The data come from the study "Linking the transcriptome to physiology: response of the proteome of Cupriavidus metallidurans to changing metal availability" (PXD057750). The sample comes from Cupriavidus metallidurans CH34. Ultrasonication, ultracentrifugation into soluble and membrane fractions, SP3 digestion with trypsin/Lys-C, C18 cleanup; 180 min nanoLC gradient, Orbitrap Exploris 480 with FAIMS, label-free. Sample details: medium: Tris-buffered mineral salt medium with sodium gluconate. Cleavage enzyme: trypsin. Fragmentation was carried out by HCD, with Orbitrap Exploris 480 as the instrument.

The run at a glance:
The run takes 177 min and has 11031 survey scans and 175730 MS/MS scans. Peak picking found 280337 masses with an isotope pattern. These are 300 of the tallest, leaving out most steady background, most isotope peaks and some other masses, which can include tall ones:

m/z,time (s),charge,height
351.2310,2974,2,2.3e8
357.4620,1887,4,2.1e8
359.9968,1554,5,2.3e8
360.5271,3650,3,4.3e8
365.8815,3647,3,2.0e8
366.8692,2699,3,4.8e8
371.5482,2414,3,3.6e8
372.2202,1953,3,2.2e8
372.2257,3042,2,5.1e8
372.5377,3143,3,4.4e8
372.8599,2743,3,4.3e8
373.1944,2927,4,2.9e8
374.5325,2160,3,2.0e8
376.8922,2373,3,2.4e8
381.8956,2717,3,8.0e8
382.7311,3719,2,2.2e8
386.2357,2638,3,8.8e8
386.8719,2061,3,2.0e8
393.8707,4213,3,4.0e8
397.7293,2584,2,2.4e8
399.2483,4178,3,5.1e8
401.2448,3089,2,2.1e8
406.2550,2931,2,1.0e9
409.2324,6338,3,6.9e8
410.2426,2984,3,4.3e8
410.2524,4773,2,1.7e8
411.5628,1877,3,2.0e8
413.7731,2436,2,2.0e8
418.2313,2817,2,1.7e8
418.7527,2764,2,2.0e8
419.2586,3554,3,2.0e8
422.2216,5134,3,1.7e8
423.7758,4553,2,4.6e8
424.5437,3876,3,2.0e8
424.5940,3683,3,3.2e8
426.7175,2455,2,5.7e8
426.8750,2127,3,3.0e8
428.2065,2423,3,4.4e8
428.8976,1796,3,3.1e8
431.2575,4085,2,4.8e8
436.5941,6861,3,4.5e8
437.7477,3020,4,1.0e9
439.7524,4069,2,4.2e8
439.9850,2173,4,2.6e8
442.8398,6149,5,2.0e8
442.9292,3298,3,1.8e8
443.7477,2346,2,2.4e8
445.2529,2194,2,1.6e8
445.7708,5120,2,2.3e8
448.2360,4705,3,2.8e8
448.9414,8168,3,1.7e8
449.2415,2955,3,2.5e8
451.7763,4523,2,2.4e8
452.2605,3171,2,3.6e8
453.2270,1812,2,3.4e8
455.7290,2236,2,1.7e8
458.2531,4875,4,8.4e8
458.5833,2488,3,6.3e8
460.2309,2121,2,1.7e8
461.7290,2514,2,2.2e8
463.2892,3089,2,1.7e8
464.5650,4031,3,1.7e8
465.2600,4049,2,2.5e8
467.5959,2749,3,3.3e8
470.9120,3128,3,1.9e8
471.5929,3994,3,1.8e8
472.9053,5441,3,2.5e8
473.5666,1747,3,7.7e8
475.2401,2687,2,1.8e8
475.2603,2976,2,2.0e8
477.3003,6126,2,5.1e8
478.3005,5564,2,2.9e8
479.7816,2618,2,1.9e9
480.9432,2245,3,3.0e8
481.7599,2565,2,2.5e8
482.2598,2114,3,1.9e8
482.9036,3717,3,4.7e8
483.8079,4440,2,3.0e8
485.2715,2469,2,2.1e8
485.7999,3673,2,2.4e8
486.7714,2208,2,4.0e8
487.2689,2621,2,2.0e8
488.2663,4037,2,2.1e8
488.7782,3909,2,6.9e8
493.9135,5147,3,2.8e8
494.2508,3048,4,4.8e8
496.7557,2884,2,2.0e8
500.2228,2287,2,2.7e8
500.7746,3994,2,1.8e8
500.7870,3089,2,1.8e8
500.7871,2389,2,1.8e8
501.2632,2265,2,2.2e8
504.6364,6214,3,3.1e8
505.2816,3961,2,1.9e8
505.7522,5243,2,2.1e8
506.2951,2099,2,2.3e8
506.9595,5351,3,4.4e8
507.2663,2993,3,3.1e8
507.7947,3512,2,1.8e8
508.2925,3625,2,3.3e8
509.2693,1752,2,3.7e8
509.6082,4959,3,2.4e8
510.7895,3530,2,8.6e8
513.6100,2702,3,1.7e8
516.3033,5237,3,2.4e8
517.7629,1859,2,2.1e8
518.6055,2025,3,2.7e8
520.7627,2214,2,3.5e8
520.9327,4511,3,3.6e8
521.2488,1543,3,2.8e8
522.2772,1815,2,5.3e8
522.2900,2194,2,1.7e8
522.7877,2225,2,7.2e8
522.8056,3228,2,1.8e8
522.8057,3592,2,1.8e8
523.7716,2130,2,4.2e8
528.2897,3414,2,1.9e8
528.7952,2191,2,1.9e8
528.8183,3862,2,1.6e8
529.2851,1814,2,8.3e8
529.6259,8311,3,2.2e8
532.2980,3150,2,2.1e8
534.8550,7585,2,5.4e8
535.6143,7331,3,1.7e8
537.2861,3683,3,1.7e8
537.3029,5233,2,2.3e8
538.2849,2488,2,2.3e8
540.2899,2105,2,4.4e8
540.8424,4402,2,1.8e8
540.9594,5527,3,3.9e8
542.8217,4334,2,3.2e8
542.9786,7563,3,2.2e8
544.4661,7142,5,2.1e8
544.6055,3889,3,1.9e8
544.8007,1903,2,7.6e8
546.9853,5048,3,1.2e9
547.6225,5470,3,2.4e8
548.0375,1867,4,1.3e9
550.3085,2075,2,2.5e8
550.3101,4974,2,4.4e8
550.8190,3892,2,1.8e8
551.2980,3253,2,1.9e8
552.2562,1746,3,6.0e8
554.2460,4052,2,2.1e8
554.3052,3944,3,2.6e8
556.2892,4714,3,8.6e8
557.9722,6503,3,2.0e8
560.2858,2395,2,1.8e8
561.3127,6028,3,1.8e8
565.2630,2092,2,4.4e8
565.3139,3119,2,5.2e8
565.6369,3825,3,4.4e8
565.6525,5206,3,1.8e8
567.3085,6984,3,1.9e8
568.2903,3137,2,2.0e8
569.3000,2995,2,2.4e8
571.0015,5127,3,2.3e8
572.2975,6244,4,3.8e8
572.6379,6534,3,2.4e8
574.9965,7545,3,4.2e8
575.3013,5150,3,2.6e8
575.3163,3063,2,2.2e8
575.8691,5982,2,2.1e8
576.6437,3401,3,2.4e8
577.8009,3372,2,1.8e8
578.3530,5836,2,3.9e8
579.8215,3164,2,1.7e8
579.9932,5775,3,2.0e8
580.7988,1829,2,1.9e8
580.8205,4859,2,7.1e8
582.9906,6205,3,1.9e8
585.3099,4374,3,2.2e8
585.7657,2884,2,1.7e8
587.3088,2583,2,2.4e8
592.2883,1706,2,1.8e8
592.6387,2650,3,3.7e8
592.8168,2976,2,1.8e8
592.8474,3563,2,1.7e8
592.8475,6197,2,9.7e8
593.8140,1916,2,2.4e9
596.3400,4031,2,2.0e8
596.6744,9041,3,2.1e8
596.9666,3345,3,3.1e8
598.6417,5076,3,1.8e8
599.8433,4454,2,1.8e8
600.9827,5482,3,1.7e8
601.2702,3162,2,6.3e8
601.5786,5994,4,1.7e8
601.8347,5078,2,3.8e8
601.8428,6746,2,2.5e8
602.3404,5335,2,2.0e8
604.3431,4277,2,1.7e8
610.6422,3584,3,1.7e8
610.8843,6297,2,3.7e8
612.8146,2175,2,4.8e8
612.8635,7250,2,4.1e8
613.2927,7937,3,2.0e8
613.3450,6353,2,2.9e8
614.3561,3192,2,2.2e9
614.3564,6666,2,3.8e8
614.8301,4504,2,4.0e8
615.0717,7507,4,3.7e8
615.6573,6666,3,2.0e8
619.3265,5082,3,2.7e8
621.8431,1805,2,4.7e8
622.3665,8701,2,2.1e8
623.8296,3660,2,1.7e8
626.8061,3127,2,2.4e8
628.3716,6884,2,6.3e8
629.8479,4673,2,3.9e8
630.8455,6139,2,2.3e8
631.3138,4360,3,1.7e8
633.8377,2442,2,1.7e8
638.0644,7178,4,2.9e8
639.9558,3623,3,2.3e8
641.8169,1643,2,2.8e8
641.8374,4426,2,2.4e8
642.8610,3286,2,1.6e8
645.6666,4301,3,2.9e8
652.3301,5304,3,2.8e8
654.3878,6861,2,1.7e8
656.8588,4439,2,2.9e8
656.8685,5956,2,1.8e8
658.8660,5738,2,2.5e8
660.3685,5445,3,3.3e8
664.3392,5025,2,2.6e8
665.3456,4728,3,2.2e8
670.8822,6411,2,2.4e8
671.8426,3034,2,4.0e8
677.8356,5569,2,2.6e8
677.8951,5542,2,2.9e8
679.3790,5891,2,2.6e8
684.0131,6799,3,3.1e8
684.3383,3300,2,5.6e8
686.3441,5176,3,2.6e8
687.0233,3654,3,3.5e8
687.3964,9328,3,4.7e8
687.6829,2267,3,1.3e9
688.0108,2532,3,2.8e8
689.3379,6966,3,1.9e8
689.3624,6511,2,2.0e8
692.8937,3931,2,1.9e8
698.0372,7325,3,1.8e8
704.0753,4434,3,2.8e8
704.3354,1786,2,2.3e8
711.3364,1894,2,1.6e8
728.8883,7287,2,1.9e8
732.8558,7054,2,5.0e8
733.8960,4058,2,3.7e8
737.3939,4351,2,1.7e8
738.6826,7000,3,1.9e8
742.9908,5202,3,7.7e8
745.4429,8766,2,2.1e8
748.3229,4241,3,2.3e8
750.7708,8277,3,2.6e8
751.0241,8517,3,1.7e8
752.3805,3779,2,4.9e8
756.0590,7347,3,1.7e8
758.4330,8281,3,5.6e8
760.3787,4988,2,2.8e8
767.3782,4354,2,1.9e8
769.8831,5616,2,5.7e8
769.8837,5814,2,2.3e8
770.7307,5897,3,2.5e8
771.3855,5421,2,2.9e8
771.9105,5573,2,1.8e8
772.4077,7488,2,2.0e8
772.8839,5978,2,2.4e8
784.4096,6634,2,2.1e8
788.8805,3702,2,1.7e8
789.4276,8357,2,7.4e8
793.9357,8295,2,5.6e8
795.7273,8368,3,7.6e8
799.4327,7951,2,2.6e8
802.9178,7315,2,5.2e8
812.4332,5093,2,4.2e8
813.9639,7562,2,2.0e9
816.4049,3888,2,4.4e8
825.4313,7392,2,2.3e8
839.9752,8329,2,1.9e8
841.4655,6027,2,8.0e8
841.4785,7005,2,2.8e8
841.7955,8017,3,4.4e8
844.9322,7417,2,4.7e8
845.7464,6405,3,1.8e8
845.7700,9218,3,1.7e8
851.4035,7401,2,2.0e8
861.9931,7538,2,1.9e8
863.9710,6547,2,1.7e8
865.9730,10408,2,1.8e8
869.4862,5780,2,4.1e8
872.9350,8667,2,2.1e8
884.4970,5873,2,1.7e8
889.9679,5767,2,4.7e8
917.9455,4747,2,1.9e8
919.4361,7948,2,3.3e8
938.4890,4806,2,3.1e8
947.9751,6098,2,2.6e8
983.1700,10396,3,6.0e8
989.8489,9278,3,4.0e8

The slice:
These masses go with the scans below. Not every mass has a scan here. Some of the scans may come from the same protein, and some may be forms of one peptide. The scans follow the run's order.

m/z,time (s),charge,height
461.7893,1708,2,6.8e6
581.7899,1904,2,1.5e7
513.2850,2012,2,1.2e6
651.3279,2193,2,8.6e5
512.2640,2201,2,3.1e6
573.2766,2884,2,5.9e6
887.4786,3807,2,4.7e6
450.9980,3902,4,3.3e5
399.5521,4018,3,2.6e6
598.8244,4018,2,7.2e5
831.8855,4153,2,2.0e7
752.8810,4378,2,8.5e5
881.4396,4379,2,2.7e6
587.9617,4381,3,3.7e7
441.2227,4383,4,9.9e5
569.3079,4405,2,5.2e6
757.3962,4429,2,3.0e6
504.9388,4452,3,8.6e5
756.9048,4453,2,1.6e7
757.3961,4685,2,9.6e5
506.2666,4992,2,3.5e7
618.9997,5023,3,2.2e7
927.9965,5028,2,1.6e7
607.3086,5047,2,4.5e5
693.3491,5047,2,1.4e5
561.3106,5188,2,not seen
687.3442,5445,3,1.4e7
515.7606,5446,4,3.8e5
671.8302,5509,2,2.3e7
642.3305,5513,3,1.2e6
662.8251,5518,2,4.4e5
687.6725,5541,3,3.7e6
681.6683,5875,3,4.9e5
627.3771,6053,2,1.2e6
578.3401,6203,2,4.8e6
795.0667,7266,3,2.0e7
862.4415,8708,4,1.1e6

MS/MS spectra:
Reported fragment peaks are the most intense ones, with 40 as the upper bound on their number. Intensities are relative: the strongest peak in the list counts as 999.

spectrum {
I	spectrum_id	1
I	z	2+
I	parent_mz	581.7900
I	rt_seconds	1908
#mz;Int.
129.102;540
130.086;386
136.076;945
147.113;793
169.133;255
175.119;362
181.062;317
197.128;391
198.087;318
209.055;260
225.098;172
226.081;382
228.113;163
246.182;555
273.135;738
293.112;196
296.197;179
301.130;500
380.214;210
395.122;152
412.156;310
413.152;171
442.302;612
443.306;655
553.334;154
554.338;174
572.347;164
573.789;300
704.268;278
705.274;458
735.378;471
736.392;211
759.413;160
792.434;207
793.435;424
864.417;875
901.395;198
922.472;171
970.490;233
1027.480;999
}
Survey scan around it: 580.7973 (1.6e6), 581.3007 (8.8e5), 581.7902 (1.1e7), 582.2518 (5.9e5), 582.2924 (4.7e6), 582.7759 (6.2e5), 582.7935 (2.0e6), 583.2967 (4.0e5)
Ions assigned:
mz,ion
147.113,y1
246.182,y2
442.302,y4
129.102,y1-18
130.086,y1-17
553.334,y5-18
225.098,b2-18
226.081,b2-17
296.197,PVV internal
136.076,Imm-Y
Candidate: QNEGYEPVVK (0.90)

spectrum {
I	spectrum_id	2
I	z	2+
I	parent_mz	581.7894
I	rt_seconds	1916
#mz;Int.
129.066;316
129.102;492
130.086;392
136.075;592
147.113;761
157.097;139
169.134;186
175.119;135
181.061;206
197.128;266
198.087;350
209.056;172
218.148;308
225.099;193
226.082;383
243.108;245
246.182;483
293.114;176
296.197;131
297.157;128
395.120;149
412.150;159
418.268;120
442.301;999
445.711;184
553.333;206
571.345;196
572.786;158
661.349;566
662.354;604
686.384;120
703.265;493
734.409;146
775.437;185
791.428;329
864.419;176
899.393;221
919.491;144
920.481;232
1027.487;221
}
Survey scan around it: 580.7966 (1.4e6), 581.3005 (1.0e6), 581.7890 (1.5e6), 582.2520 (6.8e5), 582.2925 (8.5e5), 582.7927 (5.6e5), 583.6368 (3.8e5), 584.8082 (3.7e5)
Same precursor as scan 1 and at about the same time. Shared peaks include scan 1's y1, y2 and y4.
Ions assigned:
mz,ion
147.113,y1
246.182,y2
442.301,y4
571.345,y5
734.409,y6
791.428,y7
920.481,y8
243.108,b2
129.102,y1-18
130.086,y1-17
553.333,y5-18
225.099,b2-18
226.082,b2-17
412.150,b4-17
703.265,b6-18
899.393,b8-18
572.786,p-18^2
169.134,PV-28 internal
197.128,PV internal
293.114,YE internal
296.197,PVV internal
136.075,Imm-Y
Candidate: QNEGYEPVVK (0.99)

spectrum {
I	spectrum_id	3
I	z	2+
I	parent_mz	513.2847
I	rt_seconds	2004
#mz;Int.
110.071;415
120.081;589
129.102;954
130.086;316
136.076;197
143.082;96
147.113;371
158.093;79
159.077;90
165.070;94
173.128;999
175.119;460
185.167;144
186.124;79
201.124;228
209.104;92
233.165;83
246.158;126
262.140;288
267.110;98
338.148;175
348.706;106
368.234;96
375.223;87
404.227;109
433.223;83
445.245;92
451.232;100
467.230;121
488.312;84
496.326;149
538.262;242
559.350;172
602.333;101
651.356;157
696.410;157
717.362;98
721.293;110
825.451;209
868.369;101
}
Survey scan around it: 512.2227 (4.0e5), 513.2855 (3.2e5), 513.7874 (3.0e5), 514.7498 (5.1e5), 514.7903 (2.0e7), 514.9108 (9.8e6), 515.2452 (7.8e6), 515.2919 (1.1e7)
Ions assigned:
mz,ion
147.113,y1
262.140,y2
375.223,y3
488.312,y4
559.350,y5
696.410,y6
348.706,y6^2
825.451,y7
201.124,b2
467.230,b4
538.262,b5
651.356,b6
129.102,y1-18
130.086,y1-17
404.227,y7-18^2
173.128,a2
209.104,HA internal
267.110,EH internal
338.148,EHA internal
451.232,IEHA internal
110.071,Imm-H
Candidate: SIEHAIIDK (0.99)

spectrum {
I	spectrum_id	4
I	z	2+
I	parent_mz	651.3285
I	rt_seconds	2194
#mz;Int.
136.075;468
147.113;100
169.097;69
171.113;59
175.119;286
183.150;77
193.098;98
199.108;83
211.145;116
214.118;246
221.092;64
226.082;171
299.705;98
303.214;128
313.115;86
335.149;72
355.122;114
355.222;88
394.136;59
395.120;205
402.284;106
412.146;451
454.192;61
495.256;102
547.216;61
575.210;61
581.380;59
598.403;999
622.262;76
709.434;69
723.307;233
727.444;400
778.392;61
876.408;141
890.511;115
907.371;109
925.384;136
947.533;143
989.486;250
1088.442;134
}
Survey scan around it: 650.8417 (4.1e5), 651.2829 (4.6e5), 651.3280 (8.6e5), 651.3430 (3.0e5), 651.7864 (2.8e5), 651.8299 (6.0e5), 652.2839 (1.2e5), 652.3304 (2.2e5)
Ions assigned:
mz,ion
175.119,y1
303.214,y2
402.284,y3
598.403,y5
299.705,y5^2
727.444,y6
890.511,y7
947.533,y8
226.082,b2
355.122,b3
412.146,b4
575.210,b5
581.380,y5-17
709.434,y6-18
355.222,y6-18^2
394.136,b4-18
395.120,b4-17
547.216,a5
193.098,GY-28 internal
221.092,GY internal
136.075,Imm-Y
Candidate: [Gln->pyro-Glu]-QNEGYEPVVKR (0.99)

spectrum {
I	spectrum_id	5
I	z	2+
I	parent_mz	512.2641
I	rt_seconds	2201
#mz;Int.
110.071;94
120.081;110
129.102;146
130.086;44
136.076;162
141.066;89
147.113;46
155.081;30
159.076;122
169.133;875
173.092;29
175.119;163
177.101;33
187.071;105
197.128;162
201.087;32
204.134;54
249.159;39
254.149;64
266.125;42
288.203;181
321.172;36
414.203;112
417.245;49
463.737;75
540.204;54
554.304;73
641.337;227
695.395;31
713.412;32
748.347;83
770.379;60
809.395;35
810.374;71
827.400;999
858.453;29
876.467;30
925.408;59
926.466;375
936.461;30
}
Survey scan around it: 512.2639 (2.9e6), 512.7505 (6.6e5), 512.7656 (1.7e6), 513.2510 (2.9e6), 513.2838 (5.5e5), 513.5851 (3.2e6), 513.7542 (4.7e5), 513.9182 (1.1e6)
Ions assigned:
mz,ion
175.119,y1
288.203,y2
417.245,y3
554.304,y4
641.337,y5
321.172,y5^2
770.379,y6
827.400,y7
414.203,y7^2
926.466,y8
463.737,y8^2
197.128,b2
254.149,b3
809.395,y7-18
810.374,y7-17
169.133,a2
159.076,GE-28 internal
187.071,GE internal
110.071,Imm-H
Candidate: PVGESHELR (0.99)

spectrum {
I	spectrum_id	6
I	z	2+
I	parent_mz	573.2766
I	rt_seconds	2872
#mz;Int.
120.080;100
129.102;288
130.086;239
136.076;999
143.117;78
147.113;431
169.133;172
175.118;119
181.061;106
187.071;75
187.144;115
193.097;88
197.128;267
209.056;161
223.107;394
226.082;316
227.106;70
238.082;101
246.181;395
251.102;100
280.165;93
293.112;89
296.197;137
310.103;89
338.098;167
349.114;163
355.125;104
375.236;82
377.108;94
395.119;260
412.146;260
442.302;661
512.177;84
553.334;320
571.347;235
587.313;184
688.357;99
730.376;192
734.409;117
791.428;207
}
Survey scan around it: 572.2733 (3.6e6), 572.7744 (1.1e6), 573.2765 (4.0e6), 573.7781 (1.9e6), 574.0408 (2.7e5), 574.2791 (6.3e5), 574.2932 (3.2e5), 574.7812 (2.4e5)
Compared with scan 2, this peptide measures about 17.03 Da lighter. Shared peaks include scan 2's y1, y2, y4, y5, y6 and y7. Moved by the same mass: scan 2's b2 to 226.082.
Ions assigned:
mz,ion
147.113,y1
246.181,y2
442.302,y4
571.347,y5
734.409,y6
791.428,y7
226.082,b2
355.125,b3
412.146,b4
129.102,y1-18
130.086,y1-17
553.334,y5-18
209.056,b2-17
338.098,b3-17
395.119,b4-17
169.133,PV-28 internal
187.071,EG internal
197.128,PV internal
293.112,YE internal
296.197,PVV internal
136.076,Imm-Y
Candidate: [Gln->pyro-Glu]-QNEGYEPVVK (0.99)

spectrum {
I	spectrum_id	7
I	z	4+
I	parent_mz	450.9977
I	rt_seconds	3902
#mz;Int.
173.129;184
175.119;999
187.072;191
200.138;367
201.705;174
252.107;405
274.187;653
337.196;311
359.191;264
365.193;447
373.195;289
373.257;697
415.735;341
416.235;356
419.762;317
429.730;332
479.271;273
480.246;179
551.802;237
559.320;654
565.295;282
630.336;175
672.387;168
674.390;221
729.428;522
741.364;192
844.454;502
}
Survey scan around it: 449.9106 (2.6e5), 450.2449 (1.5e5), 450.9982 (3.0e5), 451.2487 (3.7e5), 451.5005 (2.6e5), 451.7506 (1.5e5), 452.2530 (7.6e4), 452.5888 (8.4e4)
Ions assigned:
mz,ion
175.119,y1
274.187,y2
373.257,y3
559.320,y5
729.428,y7
844.454,y8
365.193,b4
429.730,b9^2
479.271,b10^2
565.295,b12^2
200.138,a3
337.196,a4
187.072,GE internal
Candidate: LGGHLVSGHVDGLGEVVR (0.99)

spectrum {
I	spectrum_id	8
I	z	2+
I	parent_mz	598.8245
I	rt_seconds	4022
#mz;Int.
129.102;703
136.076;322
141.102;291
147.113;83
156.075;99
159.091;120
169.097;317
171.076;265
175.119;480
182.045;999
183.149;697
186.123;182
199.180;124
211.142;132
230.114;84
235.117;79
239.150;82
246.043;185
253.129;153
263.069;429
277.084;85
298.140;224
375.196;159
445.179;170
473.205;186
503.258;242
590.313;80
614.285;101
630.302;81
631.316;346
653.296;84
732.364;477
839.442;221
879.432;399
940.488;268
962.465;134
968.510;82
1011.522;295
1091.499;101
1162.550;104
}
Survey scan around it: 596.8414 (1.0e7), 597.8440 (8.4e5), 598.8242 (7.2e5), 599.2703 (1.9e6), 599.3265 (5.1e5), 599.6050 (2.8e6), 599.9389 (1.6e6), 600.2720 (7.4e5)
Ions assigned:
mz,ion
175.119,y1
839.442,y7
940.488,y8
1011.522,y9
186.123,b2
169.097,b2-17
239.150,b3-18
503.258,b10-17^2
590.313,p-17^2
230.114,ATG internal
Candidate: GKATGFLEFAR (0.90)

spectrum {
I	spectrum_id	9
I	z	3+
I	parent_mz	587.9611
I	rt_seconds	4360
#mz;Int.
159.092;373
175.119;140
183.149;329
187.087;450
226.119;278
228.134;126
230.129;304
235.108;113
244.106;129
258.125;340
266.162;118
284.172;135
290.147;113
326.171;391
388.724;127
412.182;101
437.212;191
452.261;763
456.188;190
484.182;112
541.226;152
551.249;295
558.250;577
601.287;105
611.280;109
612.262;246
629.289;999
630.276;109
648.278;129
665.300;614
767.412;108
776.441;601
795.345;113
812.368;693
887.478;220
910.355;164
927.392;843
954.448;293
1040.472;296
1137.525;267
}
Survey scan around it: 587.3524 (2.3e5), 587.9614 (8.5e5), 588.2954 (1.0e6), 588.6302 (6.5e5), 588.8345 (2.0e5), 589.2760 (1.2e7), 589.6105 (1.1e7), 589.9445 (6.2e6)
Ions assigned:
mz,ion
284.172,y2
452.261,y4
776.441,y7
388.724,y7^2
258.125,b2
266.162,y2-18
887.478,y8-17
230.129,a2
159.092,Imm-W
Candidate: AWEEGWVQPQVPAHK (0.90)

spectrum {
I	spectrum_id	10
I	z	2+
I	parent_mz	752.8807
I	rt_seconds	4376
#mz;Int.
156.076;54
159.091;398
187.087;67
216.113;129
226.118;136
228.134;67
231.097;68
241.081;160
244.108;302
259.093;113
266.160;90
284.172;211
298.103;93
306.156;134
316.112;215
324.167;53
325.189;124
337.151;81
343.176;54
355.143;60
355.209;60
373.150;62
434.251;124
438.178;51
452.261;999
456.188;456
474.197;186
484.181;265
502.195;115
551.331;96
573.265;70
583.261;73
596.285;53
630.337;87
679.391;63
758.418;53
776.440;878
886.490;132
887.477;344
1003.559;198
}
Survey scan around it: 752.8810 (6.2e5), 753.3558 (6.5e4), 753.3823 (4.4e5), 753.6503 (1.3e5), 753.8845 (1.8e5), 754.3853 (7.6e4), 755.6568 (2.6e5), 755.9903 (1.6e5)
Against scan 9, this peptide measures about 257.11 Da lighter. Recurring here: scan 9's y2, y4 and y7.
Ions assigned:
mz,ion
284.172,y2
355.209,y3
452.261,y4
551.331,y5
679.391,y6
776.440,y7
1003.559,y9
259.093,b2
316.112,b3
502.195,b4
266.160,y2-18
434.251,y4-18
887.477,y8-17
241.081,b2-18
298.103,b3-18
484.181,b4-18
231.097,a2
474.197,a4
216.113,GW-28 internal
226.118,QP internal
228.134,VQ internal
244.108,GW internal
306.156,PAH internal
325.189,VQP internal
343.176,GWV internal
355.143,EGW-18 internal
373.150,EGW internal
630.337,PQVPAH internal
159.091,Imm-W
Candidate: EEGWVQPQVPAHK (0.99)

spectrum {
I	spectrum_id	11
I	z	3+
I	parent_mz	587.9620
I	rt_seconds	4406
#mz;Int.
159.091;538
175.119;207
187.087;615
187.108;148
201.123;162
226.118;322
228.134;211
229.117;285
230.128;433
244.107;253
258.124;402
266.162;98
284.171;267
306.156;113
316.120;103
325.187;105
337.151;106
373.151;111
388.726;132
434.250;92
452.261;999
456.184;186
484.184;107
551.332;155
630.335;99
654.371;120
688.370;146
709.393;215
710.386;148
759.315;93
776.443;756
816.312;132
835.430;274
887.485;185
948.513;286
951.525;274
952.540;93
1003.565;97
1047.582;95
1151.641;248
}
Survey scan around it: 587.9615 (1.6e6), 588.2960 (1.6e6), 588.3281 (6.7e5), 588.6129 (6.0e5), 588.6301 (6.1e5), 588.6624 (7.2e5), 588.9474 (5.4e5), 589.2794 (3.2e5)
Same precursor as scan 9. Recurring here: that scan's b2, y2, y4, y7 and y7^2.
Ions assigned:
mz,ion
284.171,y2
452.261,y4
551.332,y5
776.443,y7
388.726,y7^2
1003.565,y9
688.370,y12^2
258.124,b2
759.315,b6
266.162,y2-18
434.250,y4-18
887.485,y8-17
230.128,a2
226.118,QP internal
228.134,VQ internal
244.107,GW internal
306.156,PAH internal
325.187,VQP internal
373.151,EGW internal
630.335,PQVPAH internal
159.091,Imm-W
Candidate: AWEEGWVQPQVPAHK (0.99)

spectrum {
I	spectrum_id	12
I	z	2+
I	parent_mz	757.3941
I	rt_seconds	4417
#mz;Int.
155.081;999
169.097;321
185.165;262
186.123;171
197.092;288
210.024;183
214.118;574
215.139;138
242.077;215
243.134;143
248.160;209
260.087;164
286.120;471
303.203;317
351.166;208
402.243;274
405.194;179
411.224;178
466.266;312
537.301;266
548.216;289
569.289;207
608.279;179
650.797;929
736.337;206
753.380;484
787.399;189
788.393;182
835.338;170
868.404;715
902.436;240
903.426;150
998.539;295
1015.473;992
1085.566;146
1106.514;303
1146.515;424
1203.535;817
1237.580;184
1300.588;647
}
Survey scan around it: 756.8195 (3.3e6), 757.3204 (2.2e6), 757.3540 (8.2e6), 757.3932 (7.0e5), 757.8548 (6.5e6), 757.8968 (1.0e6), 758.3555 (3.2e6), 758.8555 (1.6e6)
Ions assigned:
mz,ion
402.243,y4
788.393,y8
998.539,y10
1085.566,y11
243.134,b2
411.224,b4-18
215.139,a2
Candidate: IESVSPLGDVN[Deamidated]AGVR (0.70)

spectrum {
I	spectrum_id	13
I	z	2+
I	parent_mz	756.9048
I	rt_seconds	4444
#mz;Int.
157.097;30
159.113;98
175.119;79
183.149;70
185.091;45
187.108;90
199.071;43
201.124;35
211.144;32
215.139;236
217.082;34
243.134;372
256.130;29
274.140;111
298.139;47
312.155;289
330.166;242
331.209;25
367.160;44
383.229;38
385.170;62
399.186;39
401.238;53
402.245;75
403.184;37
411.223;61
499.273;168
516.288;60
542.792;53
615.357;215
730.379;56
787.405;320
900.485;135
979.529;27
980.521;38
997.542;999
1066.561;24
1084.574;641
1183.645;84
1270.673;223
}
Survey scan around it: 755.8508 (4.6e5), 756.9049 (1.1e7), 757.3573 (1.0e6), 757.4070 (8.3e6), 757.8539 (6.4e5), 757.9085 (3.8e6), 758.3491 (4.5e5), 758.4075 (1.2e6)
Ions assigned:
mz,ion
175.119,y1
331.209,y3
402.245,y4
516.288,y5
615.357,y6
730.379,y7
787.405,y8
900.485,y9
997.542,y10
499.273,y10^2
1084.574,y11
542.792,y11^2
1183.645,y12
1270.673,y13
243.134,b2
330.166,b3
980.521,y10-17
1066.561,y11-18
312.155,b3-18
411.223,b4-18
215.139,a2
157.097,GV internal
159.113,SV-28 internal
183.149,PL-28 internal
185.091,SP internal
187.108,SV internal
199.071,ES-18 internal
211.144,PL internal
217.082,ES internal
256.130,SVS-18 internal
274.140,SVS internal
403.184,ESVS internal
Candidate: IESVSPLGDVNAGVR (0.99)

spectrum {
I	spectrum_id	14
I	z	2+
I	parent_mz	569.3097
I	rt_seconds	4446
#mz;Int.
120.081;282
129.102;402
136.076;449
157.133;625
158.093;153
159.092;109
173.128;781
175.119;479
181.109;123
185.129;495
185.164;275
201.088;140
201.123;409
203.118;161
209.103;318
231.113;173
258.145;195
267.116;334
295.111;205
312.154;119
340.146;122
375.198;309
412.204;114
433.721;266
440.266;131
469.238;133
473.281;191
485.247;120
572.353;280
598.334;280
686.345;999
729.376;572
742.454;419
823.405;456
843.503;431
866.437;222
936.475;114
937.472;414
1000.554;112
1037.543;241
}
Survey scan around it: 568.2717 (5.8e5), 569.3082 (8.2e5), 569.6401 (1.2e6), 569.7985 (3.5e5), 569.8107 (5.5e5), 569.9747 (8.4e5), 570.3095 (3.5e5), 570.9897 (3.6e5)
Ions assigned:
mz,ion
175.119,y1
473.281,y5
572.353,y6
742.454,y8
843.503,y9
295.111,b2
158.093,y1-17
231.113,b2-64
267.116,a2
120.081,Imm-F
Candidate: M[Oxidation]FTGIVAAVGR (0.99)

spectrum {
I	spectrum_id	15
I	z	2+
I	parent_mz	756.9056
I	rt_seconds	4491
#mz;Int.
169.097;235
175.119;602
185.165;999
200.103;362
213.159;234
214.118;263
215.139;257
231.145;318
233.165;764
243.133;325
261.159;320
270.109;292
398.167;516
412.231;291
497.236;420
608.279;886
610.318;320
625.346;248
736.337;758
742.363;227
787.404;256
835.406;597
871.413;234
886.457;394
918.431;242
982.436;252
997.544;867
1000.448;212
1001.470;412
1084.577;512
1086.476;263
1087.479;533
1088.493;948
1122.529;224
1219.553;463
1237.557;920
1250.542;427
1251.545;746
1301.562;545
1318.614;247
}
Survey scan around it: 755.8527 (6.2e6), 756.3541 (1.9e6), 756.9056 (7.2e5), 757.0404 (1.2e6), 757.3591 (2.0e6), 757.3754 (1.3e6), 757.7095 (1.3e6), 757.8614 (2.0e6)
The same precursor as scan 13. Recurring here: that scan's b2, y1, y8, y10 and y11.
Ions assigned:
mz,ion
175.119,y1
787.404,y8
997.544,y10
1084.577,y11
243.133,b2
215.139,a2
Candidate: IESVSPLGDVNAGVR (0.90)

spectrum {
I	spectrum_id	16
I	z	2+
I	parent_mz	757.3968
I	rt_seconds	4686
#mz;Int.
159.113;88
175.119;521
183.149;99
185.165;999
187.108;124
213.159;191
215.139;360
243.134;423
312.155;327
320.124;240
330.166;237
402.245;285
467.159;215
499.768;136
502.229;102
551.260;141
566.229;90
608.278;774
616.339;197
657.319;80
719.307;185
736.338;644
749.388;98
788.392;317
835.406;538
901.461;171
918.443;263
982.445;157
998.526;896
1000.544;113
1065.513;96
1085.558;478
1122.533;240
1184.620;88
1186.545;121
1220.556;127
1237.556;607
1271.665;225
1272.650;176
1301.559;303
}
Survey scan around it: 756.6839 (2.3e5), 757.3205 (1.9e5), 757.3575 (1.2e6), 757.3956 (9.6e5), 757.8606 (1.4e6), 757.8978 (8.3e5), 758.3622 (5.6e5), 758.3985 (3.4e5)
Against scan 15, the neutral mass is about 0.98 Da heavier. Recurring here: that scan's b2 and y1. Shifted by that mass: scan 15's y8 to 788.392, y10 to 998.526, y11 to 1085.558.
Ions assigned:
mz,ion
175.119,y1
402.245,y4
616.339,y6
788.392,y8
901.461,y9
998.526,y10
499.768,y10^2
1085.558,y11
1184.620,y12
1271.665,y13
243.134,b2
330.166,b3
312.155,b3-18
215.139,a2
159.113,SV-28 internal
187.108,SV internal
Candidate: IESVSPLGDVN[Deamidated]AGVR (0.98)

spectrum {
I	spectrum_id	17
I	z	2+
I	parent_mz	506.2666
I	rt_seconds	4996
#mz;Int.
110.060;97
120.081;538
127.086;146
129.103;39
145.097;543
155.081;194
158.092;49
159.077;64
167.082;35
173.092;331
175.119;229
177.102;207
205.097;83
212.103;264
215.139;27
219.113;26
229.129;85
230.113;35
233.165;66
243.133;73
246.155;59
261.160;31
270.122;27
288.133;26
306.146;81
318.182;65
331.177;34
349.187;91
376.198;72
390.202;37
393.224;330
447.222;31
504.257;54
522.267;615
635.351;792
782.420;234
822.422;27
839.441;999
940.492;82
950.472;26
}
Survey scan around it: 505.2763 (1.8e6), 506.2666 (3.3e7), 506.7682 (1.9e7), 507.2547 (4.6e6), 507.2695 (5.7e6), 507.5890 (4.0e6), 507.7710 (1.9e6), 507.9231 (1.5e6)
Relative to scan 8, the neutral mass is about 185.12 Da lighter. The peaks in common include that scan's y1, y7 and y8.
Ions assigned:
mz,ion
175.119,y1
246.155,y2
393.224,y3
522.267,y4
635.351,y5
318.182,y5^2
782.420,y6
839.441,y7
940.492,y8
173.092,b2
230.113,b3
158.092,y1-17
229.129,y2-17
376.198,y3-17
504.257,y4-18
822.422,y7-17
155.081,b2-18
212.103,b3-18
145.097,a2
159.077,TG internal
177.102,GF-28 internal
205.097,GF internal
215.139,LE-28 internal
219.113,FA internal
233.165,FL-28 internal
243.133,LE internal
261.160,FL internal
288.133,TGF-18 internal
306.146,TGF internal
390.202,FLE internal
447.222,GFLE internal
120.081,Imm-F
Candidate: ATGFLEFAR (0.99)

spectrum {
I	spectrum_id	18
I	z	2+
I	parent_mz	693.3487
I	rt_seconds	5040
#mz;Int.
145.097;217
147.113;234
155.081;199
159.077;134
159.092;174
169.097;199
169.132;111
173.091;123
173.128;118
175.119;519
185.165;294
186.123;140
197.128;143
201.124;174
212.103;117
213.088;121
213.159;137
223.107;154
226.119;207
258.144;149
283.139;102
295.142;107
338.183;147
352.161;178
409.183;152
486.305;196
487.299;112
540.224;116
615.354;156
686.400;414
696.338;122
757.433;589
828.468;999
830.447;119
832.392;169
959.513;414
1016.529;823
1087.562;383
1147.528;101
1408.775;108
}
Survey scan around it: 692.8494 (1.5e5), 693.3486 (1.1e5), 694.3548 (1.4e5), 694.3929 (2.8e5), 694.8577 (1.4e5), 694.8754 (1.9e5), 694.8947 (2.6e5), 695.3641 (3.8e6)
Ions assigned:
mz,ion
175.119,y1
487.299,y4
615.354,y5
686.400,y6
757.433,y7
828.468,y8
959.513,y9
1016.529,y10
1087.562,y11
352.161,b5-18
409.183,b6-18
540.224,b7-18
155.081,GP internal
169.097,PA internal
226.119,GPA internal
283.139,GPAG internal
Candidate: GSGPAGMAAAQQLAR (0.99)

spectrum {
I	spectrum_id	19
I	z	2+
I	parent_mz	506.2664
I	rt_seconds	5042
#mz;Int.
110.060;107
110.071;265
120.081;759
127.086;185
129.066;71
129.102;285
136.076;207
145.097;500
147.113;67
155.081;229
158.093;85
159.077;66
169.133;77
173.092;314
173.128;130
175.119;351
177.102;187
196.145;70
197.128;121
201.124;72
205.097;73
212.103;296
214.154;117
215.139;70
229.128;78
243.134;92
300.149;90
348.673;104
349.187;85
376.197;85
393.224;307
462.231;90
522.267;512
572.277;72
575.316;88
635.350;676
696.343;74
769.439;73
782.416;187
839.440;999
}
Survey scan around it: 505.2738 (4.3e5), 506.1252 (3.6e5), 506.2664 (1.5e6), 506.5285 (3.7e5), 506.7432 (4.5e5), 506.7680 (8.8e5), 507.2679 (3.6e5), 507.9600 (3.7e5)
The same precursor as scan 17. Recurring here: that scan's b2, y1, y3, y4, y5, y6 and y7.
Ions assigned:
mz,ion
175.119,y1
393.224,y3
522.267,y4
635.350,y5
782.416,y6
839.440,y7
173.092,b2
158.093,y1-17
229.128,y2-17
376.197,y3-17
462.231,y8-17^2
155.081,b2-18
212.103,b3-18
145.097,a2
159.077,TG internal
177.102,GF-28 internal
205.097,GF internal
215.139,LE-28 internal
243.134,LE internal
120.081,Imm-F
Candidate: ATGFLEFAR (0.99)

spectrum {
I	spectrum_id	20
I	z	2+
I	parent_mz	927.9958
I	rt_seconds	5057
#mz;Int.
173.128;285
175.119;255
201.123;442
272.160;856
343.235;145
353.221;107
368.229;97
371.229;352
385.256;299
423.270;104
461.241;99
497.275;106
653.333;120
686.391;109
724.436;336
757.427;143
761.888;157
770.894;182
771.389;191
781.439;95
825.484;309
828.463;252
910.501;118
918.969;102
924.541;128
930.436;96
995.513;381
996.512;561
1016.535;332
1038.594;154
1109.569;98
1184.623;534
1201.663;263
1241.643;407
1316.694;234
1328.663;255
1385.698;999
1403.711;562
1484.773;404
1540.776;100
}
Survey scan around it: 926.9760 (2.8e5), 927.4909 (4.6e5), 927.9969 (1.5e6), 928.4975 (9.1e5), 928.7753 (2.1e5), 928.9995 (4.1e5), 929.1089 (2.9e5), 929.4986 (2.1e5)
Relative to scan 18, this peptide measures about 469.29 Da heavier. Recurring here: scan 18's y1, y6, y7, y8 and y10.
Ions assigned:
mz,ion
175.119,y1
686.391,y6
757.427,y7
828.463,y8
1016.535,y10
1184.623,y12
1241.643,y13
1328.663,y14
1385.698,y15
1484.773,y16
201.123,b2
272.160,b3
371.229,b4
353.221,b4-18
173.128,a2
343.235,a4
Candidate: TVAVVGSGPAGMAAAQQLAR (0.99)

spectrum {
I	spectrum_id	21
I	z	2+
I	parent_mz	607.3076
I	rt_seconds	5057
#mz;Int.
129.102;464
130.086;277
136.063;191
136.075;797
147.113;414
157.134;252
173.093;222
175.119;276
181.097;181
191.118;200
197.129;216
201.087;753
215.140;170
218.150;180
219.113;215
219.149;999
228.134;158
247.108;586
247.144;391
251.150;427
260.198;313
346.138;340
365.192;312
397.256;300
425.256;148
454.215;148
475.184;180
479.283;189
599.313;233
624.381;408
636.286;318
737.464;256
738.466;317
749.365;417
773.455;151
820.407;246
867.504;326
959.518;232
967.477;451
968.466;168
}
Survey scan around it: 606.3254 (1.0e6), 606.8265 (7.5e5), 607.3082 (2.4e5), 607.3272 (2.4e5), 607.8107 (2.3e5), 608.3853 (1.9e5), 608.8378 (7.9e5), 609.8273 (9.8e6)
Ions assigned:
mz,ion
147.113,y1
218.150,y2
636.286,y6
749.365,y7
820.407,y8
967.477,y9
247.144,b2
129.102,y1-18
130.086,y1-17
219.149,a2
Candidate: FVFALSDSEAK (0.99)

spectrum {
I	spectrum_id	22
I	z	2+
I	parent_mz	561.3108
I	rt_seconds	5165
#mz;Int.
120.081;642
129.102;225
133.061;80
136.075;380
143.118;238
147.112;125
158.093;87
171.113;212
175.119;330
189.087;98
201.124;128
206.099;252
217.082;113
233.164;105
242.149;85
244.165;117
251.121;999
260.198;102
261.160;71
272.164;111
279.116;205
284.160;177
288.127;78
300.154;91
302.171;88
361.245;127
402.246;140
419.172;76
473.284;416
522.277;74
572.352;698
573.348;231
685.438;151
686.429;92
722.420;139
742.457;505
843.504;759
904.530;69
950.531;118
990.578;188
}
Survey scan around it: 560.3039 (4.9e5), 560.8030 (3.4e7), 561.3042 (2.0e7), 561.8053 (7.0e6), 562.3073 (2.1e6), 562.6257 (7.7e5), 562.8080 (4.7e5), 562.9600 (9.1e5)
Against scan 14, this peptide measures about 16.00 Da lighter. Recurring here: that scan's y1, y5, y6, y8 and y9. Moved by the same mass: that scan's b2 to 279.116.
Ions assigned:
mz,ion
175.119,y1
402.246,y4
473.284,y5
572.352,y6
685.438,y7
742.457,y8
843.504,y9
990.578,y10
279.116,b2
158.093,y1-17
419.172,b4-18
251.121,a2
143.118,GI-28 internal
171.113,GI internal
242.149,VAA internal
120.081,Imm-F
Candidate: MFTGIVAAVGR (0.99)

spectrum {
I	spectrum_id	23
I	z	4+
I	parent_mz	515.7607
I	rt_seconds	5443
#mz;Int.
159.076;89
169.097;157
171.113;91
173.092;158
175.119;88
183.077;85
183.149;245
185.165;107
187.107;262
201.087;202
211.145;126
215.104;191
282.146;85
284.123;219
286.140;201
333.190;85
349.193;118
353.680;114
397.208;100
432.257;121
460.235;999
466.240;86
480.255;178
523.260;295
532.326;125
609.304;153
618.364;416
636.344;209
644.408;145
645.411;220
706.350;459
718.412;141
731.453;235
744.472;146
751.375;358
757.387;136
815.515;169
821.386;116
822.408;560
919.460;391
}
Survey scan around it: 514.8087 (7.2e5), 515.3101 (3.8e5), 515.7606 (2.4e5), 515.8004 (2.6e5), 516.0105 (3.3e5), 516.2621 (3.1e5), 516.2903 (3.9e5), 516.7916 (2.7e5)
Ions assigned:
mz,ion
175.119,y1
333.190,y3
480.255,y4
609.304,y5
706.350,y6
353.680,y6^2
159.076,b2
Candidate: SAIEVLHQTNNFPEFTGR (0.90)

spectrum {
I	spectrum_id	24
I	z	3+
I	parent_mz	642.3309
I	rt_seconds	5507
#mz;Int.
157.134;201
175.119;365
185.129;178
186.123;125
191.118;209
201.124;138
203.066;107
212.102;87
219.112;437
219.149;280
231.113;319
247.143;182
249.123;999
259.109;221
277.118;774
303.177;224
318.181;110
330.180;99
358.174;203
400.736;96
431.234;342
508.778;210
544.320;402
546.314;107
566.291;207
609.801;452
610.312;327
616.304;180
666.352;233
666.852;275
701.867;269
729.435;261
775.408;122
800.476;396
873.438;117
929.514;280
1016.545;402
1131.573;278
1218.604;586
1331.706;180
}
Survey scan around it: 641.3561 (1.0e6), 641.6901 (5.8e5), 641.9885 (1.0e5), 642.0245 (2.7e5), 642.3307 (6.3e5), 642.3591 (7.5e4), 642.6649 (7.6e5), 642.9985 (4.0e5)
Ions assigned:
mz,ion
175.119,y1
303.177,y3
431.234,y4
544.320,y5
729.435,y6
800.476,y7
400.736,y7^2
929.514,y8
1016.545,y9
508.778,y9^2
1131.573,y10
566.291,y10^2
1218.604,y11
609.801,y11^2
1331.706,y12
666.352,y12^2
701.867,y13^2
775.408,y14^2
277.118,b2
259.109,b2-18
358.174,b3-18
249.123,a2
157.134,AL-28 internal
185.129,AL internal
191.118,FA-28 internal
201.124,LS internal
203.066,SD internal
219.112,FA internal
219.149,FV-28 internal
247.143,FV internal
318.181,VFA internal
666.852,y12^2+i
Candidate: EFVFALSDSEAK[Carbamidomethyl]IQGAR (0.90)

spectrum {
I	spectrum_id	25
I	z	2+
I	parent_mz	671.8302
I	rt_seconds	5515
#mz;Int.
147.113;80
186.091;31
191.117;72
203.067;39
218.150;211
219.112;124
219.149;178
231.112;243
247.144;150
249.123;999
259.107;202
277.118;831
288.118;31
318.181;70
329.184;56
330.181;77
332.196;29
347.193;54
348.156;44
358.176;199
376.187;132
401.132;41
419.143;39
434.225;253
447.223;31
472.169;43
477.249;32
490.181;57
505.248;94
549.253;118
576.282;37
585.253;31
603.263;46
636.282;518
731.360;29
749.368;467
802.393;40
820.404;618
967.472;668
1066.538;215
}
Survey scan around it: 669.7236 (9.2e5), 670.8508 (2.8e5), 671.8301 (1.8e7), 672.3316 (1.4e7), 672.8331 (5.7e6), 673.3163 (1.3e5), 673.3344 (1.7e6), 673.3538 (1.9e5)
Against scan 21, the neutral mass is about 129.05 Da heavier. The peaks in common include that scan's y1, y2, y6, y7, y8 and y9. Shifted by that mass: that scan's b2 to 376.187 (b3 here).
Ions assigned:
mz,ion
147.113,y1
218.150,y2
347.193,y3
434.225,y4
549.253,y5
636.282,y6
749.368,y7
820.404,y8
967.472,y9
1066.538,y10
277.118,b2
376.187,b3
329.184,y3-18
731.360,y7-18
802.393,y8-18
259.107,b2-18
358.176,b3-18
505.248,b4-18
576.282,b5-18
249.123,a2
191.117,FA-28 internal
203.067,SD internal
219.112,FA internal
219.149,FV-28 internal
247.144,FV internal
288.118,SEA internal
318.181,VFA internal
332.196,FAL internal
419.143,SDSE internal
Candidate: EFVFALSDSEAK (0.99)

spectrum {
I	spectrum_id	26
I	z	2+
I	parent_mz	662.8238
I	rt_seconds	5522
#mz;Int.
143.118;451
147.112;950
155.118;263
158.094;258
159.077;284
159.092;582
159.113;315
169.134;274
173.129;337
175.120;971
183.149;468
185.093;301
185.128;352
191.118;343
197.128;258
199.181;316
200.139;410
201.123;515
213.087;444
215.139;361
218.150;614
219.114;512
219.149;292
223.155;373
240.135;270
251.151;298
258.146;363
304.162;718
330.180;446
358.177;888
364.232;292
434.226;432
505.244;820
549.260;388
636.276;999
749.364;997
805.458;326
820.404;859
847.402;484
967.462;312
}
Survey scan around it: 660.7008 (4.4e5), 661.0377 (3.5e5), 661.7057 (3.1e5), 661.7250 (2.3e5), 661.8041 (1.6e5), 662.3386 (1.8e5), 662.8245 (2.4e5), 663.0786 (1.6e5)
Relative to scan 25, this peptide measures about 18.01 Da lighter. Shared peaks include that scan's y1, y2, y4, y5, y6, y7, y8 and y9. Shifted by that mass: scan 25's b3 to 358.177.
Ions assigned:
mz,ion
147.112,y1
218.150,y2
434.226,y4
549.260,y5
636.276,y6
749.364,y7
820.404,y8
967.462,y9
358.177,b3
505.244,b4
200.139,y2-18
201.123,y2-17
330.180,a3
185.128,AL internal
191.118,FA-28 internal
219.114,FA internal
Candidate: [Glu->pyro-Glu]-EFVFALSDSEAK (0.75)

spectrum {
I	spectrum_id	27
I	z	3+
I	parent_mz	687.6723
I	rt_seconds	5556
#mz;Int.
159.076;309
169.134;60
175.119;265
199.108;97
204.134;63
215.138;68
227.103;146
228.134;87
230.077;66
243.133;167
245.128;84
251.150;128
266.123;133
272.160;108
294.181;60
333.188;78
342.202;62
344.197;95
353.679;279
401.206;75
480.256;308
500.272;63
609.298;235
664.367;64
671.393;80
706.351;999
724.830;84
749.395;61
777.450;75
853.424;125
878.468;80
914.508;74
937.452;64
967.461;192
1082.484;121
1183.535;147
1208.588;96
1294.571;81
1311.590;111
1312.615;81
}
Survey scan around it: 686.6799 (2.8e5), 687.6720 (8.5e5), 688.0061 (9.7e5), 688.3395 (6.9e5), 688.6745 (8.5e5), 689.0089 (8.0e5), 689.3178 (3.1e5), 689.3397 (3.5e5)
Relative to scan 23, the neutral mass is about 0.98 Da heavier. Recurring here: that scan's b2, y1, y3, y4, y5, y6 and y6^2.
Ions assigned:
mz,ion
175.119,y1
333.188,y3
480.256,y4
609.298,y5
706.351,y6
353.679,y6^2
853.424,y7
967.461,y8
1082.484,y9
1183.535,y10
1311.590,y11
724.830,y12^2
159.076,b2
272.160,b3
401.206,b4
500.272,b5
878.468,b8
1208.588,b11
1294.571,y11-17
199.108,PE-28 internal
215.138,IE-28 internal
227.103,PE internal
230.077,N[Deamidated]N internal
243.133,IE internal
245.128,FP internal
251.150,LH internal
266.123,HQ internal
342.202,IEV internal
Candidate: SAIEVLHQTN[Deamidated]NFPEFTGR (0.95)

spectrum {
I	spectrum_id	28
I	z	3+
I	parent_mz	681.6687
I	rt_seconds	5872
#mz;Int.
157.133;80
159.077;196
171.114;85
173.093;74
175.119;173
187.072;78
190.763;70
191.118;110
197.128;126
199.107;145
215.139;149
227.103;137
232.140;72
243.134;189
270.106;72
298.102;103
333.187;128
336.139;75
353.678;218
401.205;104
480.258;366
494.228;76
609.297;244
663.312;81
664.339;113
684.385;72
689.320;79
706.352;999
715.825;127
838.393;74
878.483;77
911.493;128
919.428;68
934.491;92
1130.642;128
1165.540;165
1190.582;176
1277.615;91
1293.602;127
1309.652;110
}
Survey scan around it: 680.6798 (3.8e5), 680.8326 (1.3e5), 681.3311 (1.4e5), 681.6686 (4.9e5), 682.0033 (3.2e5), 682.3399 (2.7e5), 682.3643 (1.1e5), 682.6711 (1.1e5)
Ions assigned:
mz,ion
175.119,y1
232.140,y2
333.187,y3
480.258,y4
609.297,y5
706.352,y6
353.678,y6^2
1165.540,y10
1293.602,y11
715.825,y12^2
159.077,b2
401.205,b4
878.483,b8
1190.582,b11
689.320,y6-17
199.107,PE-28 internal
215.139,IE-28 internal
227.103,PE internal
243.134,IE internal
Candidate: SAIEVLHQTN[Ammonia-loss]NFPEFTGR (0.35) or SAIEVLHQTNN[Ammonia-loss]FPEFTGR (0.35)

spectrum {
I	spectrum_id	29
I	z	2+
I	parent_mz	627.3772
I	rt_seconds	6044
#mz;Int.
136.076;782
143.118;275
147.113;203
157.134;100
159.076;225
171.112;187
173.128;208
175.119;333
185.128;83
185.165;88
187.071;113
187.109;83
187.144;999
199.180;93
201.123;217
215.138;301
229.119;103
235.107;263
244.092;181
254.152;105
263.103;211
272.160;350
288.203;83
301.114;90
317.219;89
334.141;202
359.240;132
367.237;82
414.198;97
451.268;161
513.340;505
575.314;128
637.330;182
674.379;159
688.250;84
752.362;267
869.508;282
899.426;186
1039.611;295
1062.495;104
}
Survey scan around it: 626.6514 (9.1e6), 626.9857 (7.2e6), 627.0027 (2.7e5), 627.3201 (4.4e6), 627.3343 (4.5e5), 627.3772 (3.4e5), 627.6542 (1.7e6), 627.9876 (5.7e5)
Ions assigned:
mz,ion
147.113,y1
317.219,y3
513.340,y5
869.508,y8
1039.611,y10
215.138,b2
272.160,b3
254.152,b3-18
367.237,b4-18
187.144,a2
414.198,GINE internal
Candidate: TLGINELPVGIK (0.99)

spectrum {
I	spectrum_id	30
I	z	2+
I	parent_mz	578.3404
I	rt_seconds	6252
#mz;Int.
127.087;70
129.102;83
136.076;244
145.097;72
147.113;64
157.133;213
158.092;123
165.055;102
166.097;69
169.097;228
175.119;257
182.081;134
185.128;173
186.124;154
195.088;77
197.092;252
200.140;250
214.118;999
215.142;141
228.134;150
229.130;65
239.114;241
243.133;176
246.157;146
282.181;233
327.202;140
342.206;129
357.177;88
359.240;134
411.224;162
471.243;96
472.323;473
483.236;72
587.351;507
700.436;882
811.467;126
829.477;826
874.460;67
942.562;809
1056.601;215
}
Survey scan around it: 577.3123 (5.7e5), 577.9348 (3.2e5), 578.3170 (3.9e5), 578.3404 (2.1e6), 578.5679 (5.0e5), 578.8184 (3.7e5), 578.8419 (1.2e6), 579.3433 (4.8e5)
Ions assigned:
mz,ion
175.119,y1
246.157,y2
359.240,y3
472.323,y4
587.351,y5
700.436,y6
829.477,y7
942.562,y8
1056.601,y9
214.118,b2
327.202,b3
158.092,y1-17
229.130,y2-17
342.206,y6-17^2
811.467,y7-18
197.092,b2-17
186.124,a2
157.133,IA-28 internal
185.128,IA internal
200.140,NL-28 internal
228.134,NL internal
243.133,LE internal
357.177,NLE internal
471.243,LEID internal
Candidate: VNLEIDLIAR (0.99)

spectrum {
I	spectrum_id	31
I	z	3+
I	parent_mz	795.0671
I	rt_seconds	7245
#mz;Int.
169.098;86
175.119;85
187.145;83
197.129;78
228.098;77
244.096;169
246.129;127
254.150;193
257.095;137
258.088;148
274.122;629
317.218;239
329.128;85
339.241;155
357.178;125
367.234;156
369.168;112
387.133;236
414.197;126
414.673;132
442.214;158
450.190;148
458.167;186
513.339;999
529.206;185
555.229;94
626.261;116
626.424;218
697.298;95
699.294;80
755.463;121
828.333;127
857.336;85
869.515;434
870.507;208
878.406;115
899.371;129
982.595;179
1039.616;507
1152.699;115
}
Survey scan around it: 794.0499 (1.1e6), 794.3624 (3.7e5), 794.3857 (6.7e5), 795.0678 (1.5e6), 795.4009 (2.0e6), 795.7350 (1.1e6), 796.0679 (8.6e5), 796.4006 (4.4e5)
Compared with scan 29, the neutral mass is about 1129.44 Da heavier. The peaks in common include scan 29's y3, y5, y8 and y10.
Ions assigned:
mz,ion
317.218,y3
513.339,y5
626.424,y6
755.463,y7
869.515,y8
982.595,y9
1039.616,y10
1152.699,y11
274.122,b2
442.214,b4
699.294,b6
828.333,b7
899.371,b8
246.129,a2
169.098,PA internal
197.129,PV internal
254.150,PVG internal
329.128,C[Carbamidomethyl]PA internal
357.178,INE internal
367.234,LPVG internal
387.133,PC[Carbamidomethyl]E internal
414.197,GINE internal
458.167,APC[Carbamidomethyl]E internal
529.206,PC[Carbamidomethyl]EAA internal
626.261,PAPC[Carbamidomethyl]EA internal
Candidate: IC[Carbamidomethyl]PAPC[Carbamidomethyl]EAAC[Carbamidomethyl]TLGINELPVGIK (0.99)

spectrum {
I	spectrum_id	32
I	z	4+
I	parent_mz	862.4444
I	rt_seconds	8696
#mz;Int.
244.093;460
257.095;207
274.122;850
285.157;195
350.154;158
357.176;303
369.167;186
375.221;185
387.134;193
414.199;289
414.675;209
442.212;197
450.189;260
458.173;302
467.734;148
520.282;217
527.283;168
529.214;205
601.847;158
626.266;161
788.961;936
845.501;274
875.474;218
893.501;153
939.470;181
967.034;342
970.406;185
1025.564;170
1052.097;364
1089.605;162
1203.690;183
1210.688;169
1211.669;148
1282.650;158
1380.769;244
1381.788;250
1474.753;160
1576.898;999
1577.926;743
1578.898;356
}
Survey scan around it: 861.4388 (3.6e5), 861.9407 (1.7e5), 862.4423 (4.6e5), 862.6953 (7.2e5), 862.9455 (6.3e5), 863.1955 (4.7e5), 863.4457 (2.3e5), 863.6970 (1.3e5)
Ions assigned:
mz,ion
375.221,y3
1025.564,y9
1210.688,y10
1380.769,y12
1576.898,y14
788.961,y14^2
845.501,y15^2
967.034,y17^2
1052.097,y19^2
274.122,b2
442.212,b4
970.406,b9
244.093,NE internal
285.157,GIN internal
357.176,INE internal
387.134,PC[Carbamidomethyl]E internal
414.199,GINE internal
458.173,APC[Carbamidomethyl]E internal
Candidate: IC[Carbamidomethyl]PAPC[Carbamidomethyl]EAAC[Carbamidomethyl]TLGINELPVGIK[Carbamidomethyl]SIEHAIIDK (0.40)

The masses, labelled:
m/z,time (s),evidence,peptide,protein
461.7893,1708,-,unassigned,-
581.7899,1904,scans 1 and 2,QNEGYEPVVK,gltD
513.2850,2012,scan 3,SIEHAIIDK,gltD
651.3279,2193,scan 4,[Gln->pyro-Glu]-QNEGYEPVVKR,gltD
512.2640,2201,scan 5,PVGESHELR,ribC
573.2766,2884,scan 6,[Gln->pyro-Glu]-QNEGYEPVVK,gltD
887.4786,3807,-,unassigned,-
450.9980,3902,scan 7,LGGHLVSGHVDGLGEVVR,ribC
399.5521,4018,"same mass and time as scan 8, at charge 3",GKATGFLEFAR,gltD
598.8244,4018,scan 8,GKATGFLEFAR,gltD
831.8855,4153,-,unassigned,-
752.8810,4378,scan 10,EEGWVQPQVPAHK,gltD
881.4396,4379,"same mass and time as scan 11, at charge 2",AWEEGWVQPQVPAHK,gltD
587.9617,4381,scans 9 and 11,AWEEGWVQPQVPAHK,gltD
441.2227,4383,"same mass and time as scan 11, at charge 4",AWEEGWVQPQVPAHK,gltD
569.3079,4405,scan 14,M[Oxidation]FTGIVAAVGR,ribC
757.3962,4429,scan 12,IESVSPLGDVN[Deamidated]AGVR (uncertain),"ribC, if the peptide is right"
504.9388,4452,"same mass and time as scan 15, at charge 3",IESVSPLGDVNAGVR,ribC
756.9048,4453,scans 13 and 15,IESVSPLGDVNAGVR,ribC
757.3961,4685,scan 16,IESVSPLGDVN[Deamidated]AGVR,ribC
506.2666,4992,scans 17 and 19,ATGFLEFAR,gltD
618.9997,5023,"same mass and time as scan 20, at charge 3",TVAVVGSGPAGMAAAQQLAR,gltD
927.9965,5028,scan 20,TVAVVGSGPAGMAAAQQLAR,gltD
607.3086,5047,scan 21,FVFALSDSEAK,gltD
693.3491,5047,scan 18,GSGPAGMAAAQQLAR,gltD
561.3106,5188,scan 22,MFTGIVAAVGR,ribC
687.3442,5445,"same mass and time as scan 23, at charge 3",SAIEVLHQTNNFPEFTGR,gltD
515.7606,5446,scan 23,SAIEVLHQTNNFPEFTGR,gltD
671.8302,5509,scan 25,EFVFALSDSEAK,gltD
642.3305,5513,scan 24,EFVFALSDSEAK[Carbamidomethyl]IQGAR,gltD
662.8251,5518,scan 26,[Glu->pyro-Glu]-EFVFALSDSEAK (uncertain),"gltD, if the peptide is right"
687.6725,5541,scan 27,SAIEVLHQTN[Deamidated]NFPEFTGR,gltD
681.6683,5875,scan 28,SAIEVLHQTN[Ammonia-loss]NFPEFTGR (only a guess),"gltD, if the peptide is right"
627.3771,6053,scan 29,TLGINELPVGIK,gltD
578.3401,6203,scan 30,VNLEIDLIAR,ribC
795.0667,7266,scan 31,IC[Carbamidomethyl]PAPC[Carbamidomethyl]EAAC[Carbamidomethyl]TLGINELPVGIK,gltD
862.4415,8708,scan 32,IC[Carbamidomethyl]PAPC[Carbamidomethyl]EAAC[Carbamidomethyl]TLGINELPVGIK[Carbamidomethyl]SIEHAIIDK (only a guess),"gltD, if the peptide is right"

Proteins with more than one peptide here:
- Scans 1, 2, 3, 4, 6, 8, 9, 10, 11, 17, 18, 19, 20, 21, 23, 24, 25, 27, 29 and 31: 15 peptides of Glutamate synthase, 4Fe-4S protein, small subunit (gltD, Q1LI92). These scans cover residues 2-23, 29-45, 78-141 and 145-164 of its 487 residues. Scans 26, 28 and 32 may belong here too.
- Scans 5, 7, 13, 14, 15, 16, 22 and 30: 5 peptides of Riboflavin synthase (ribC, Q1LJW4). These scans cover residues 1-26, 95-112, 115-123 and 184-193 of its 210 residues. Scan 12 may belong here too.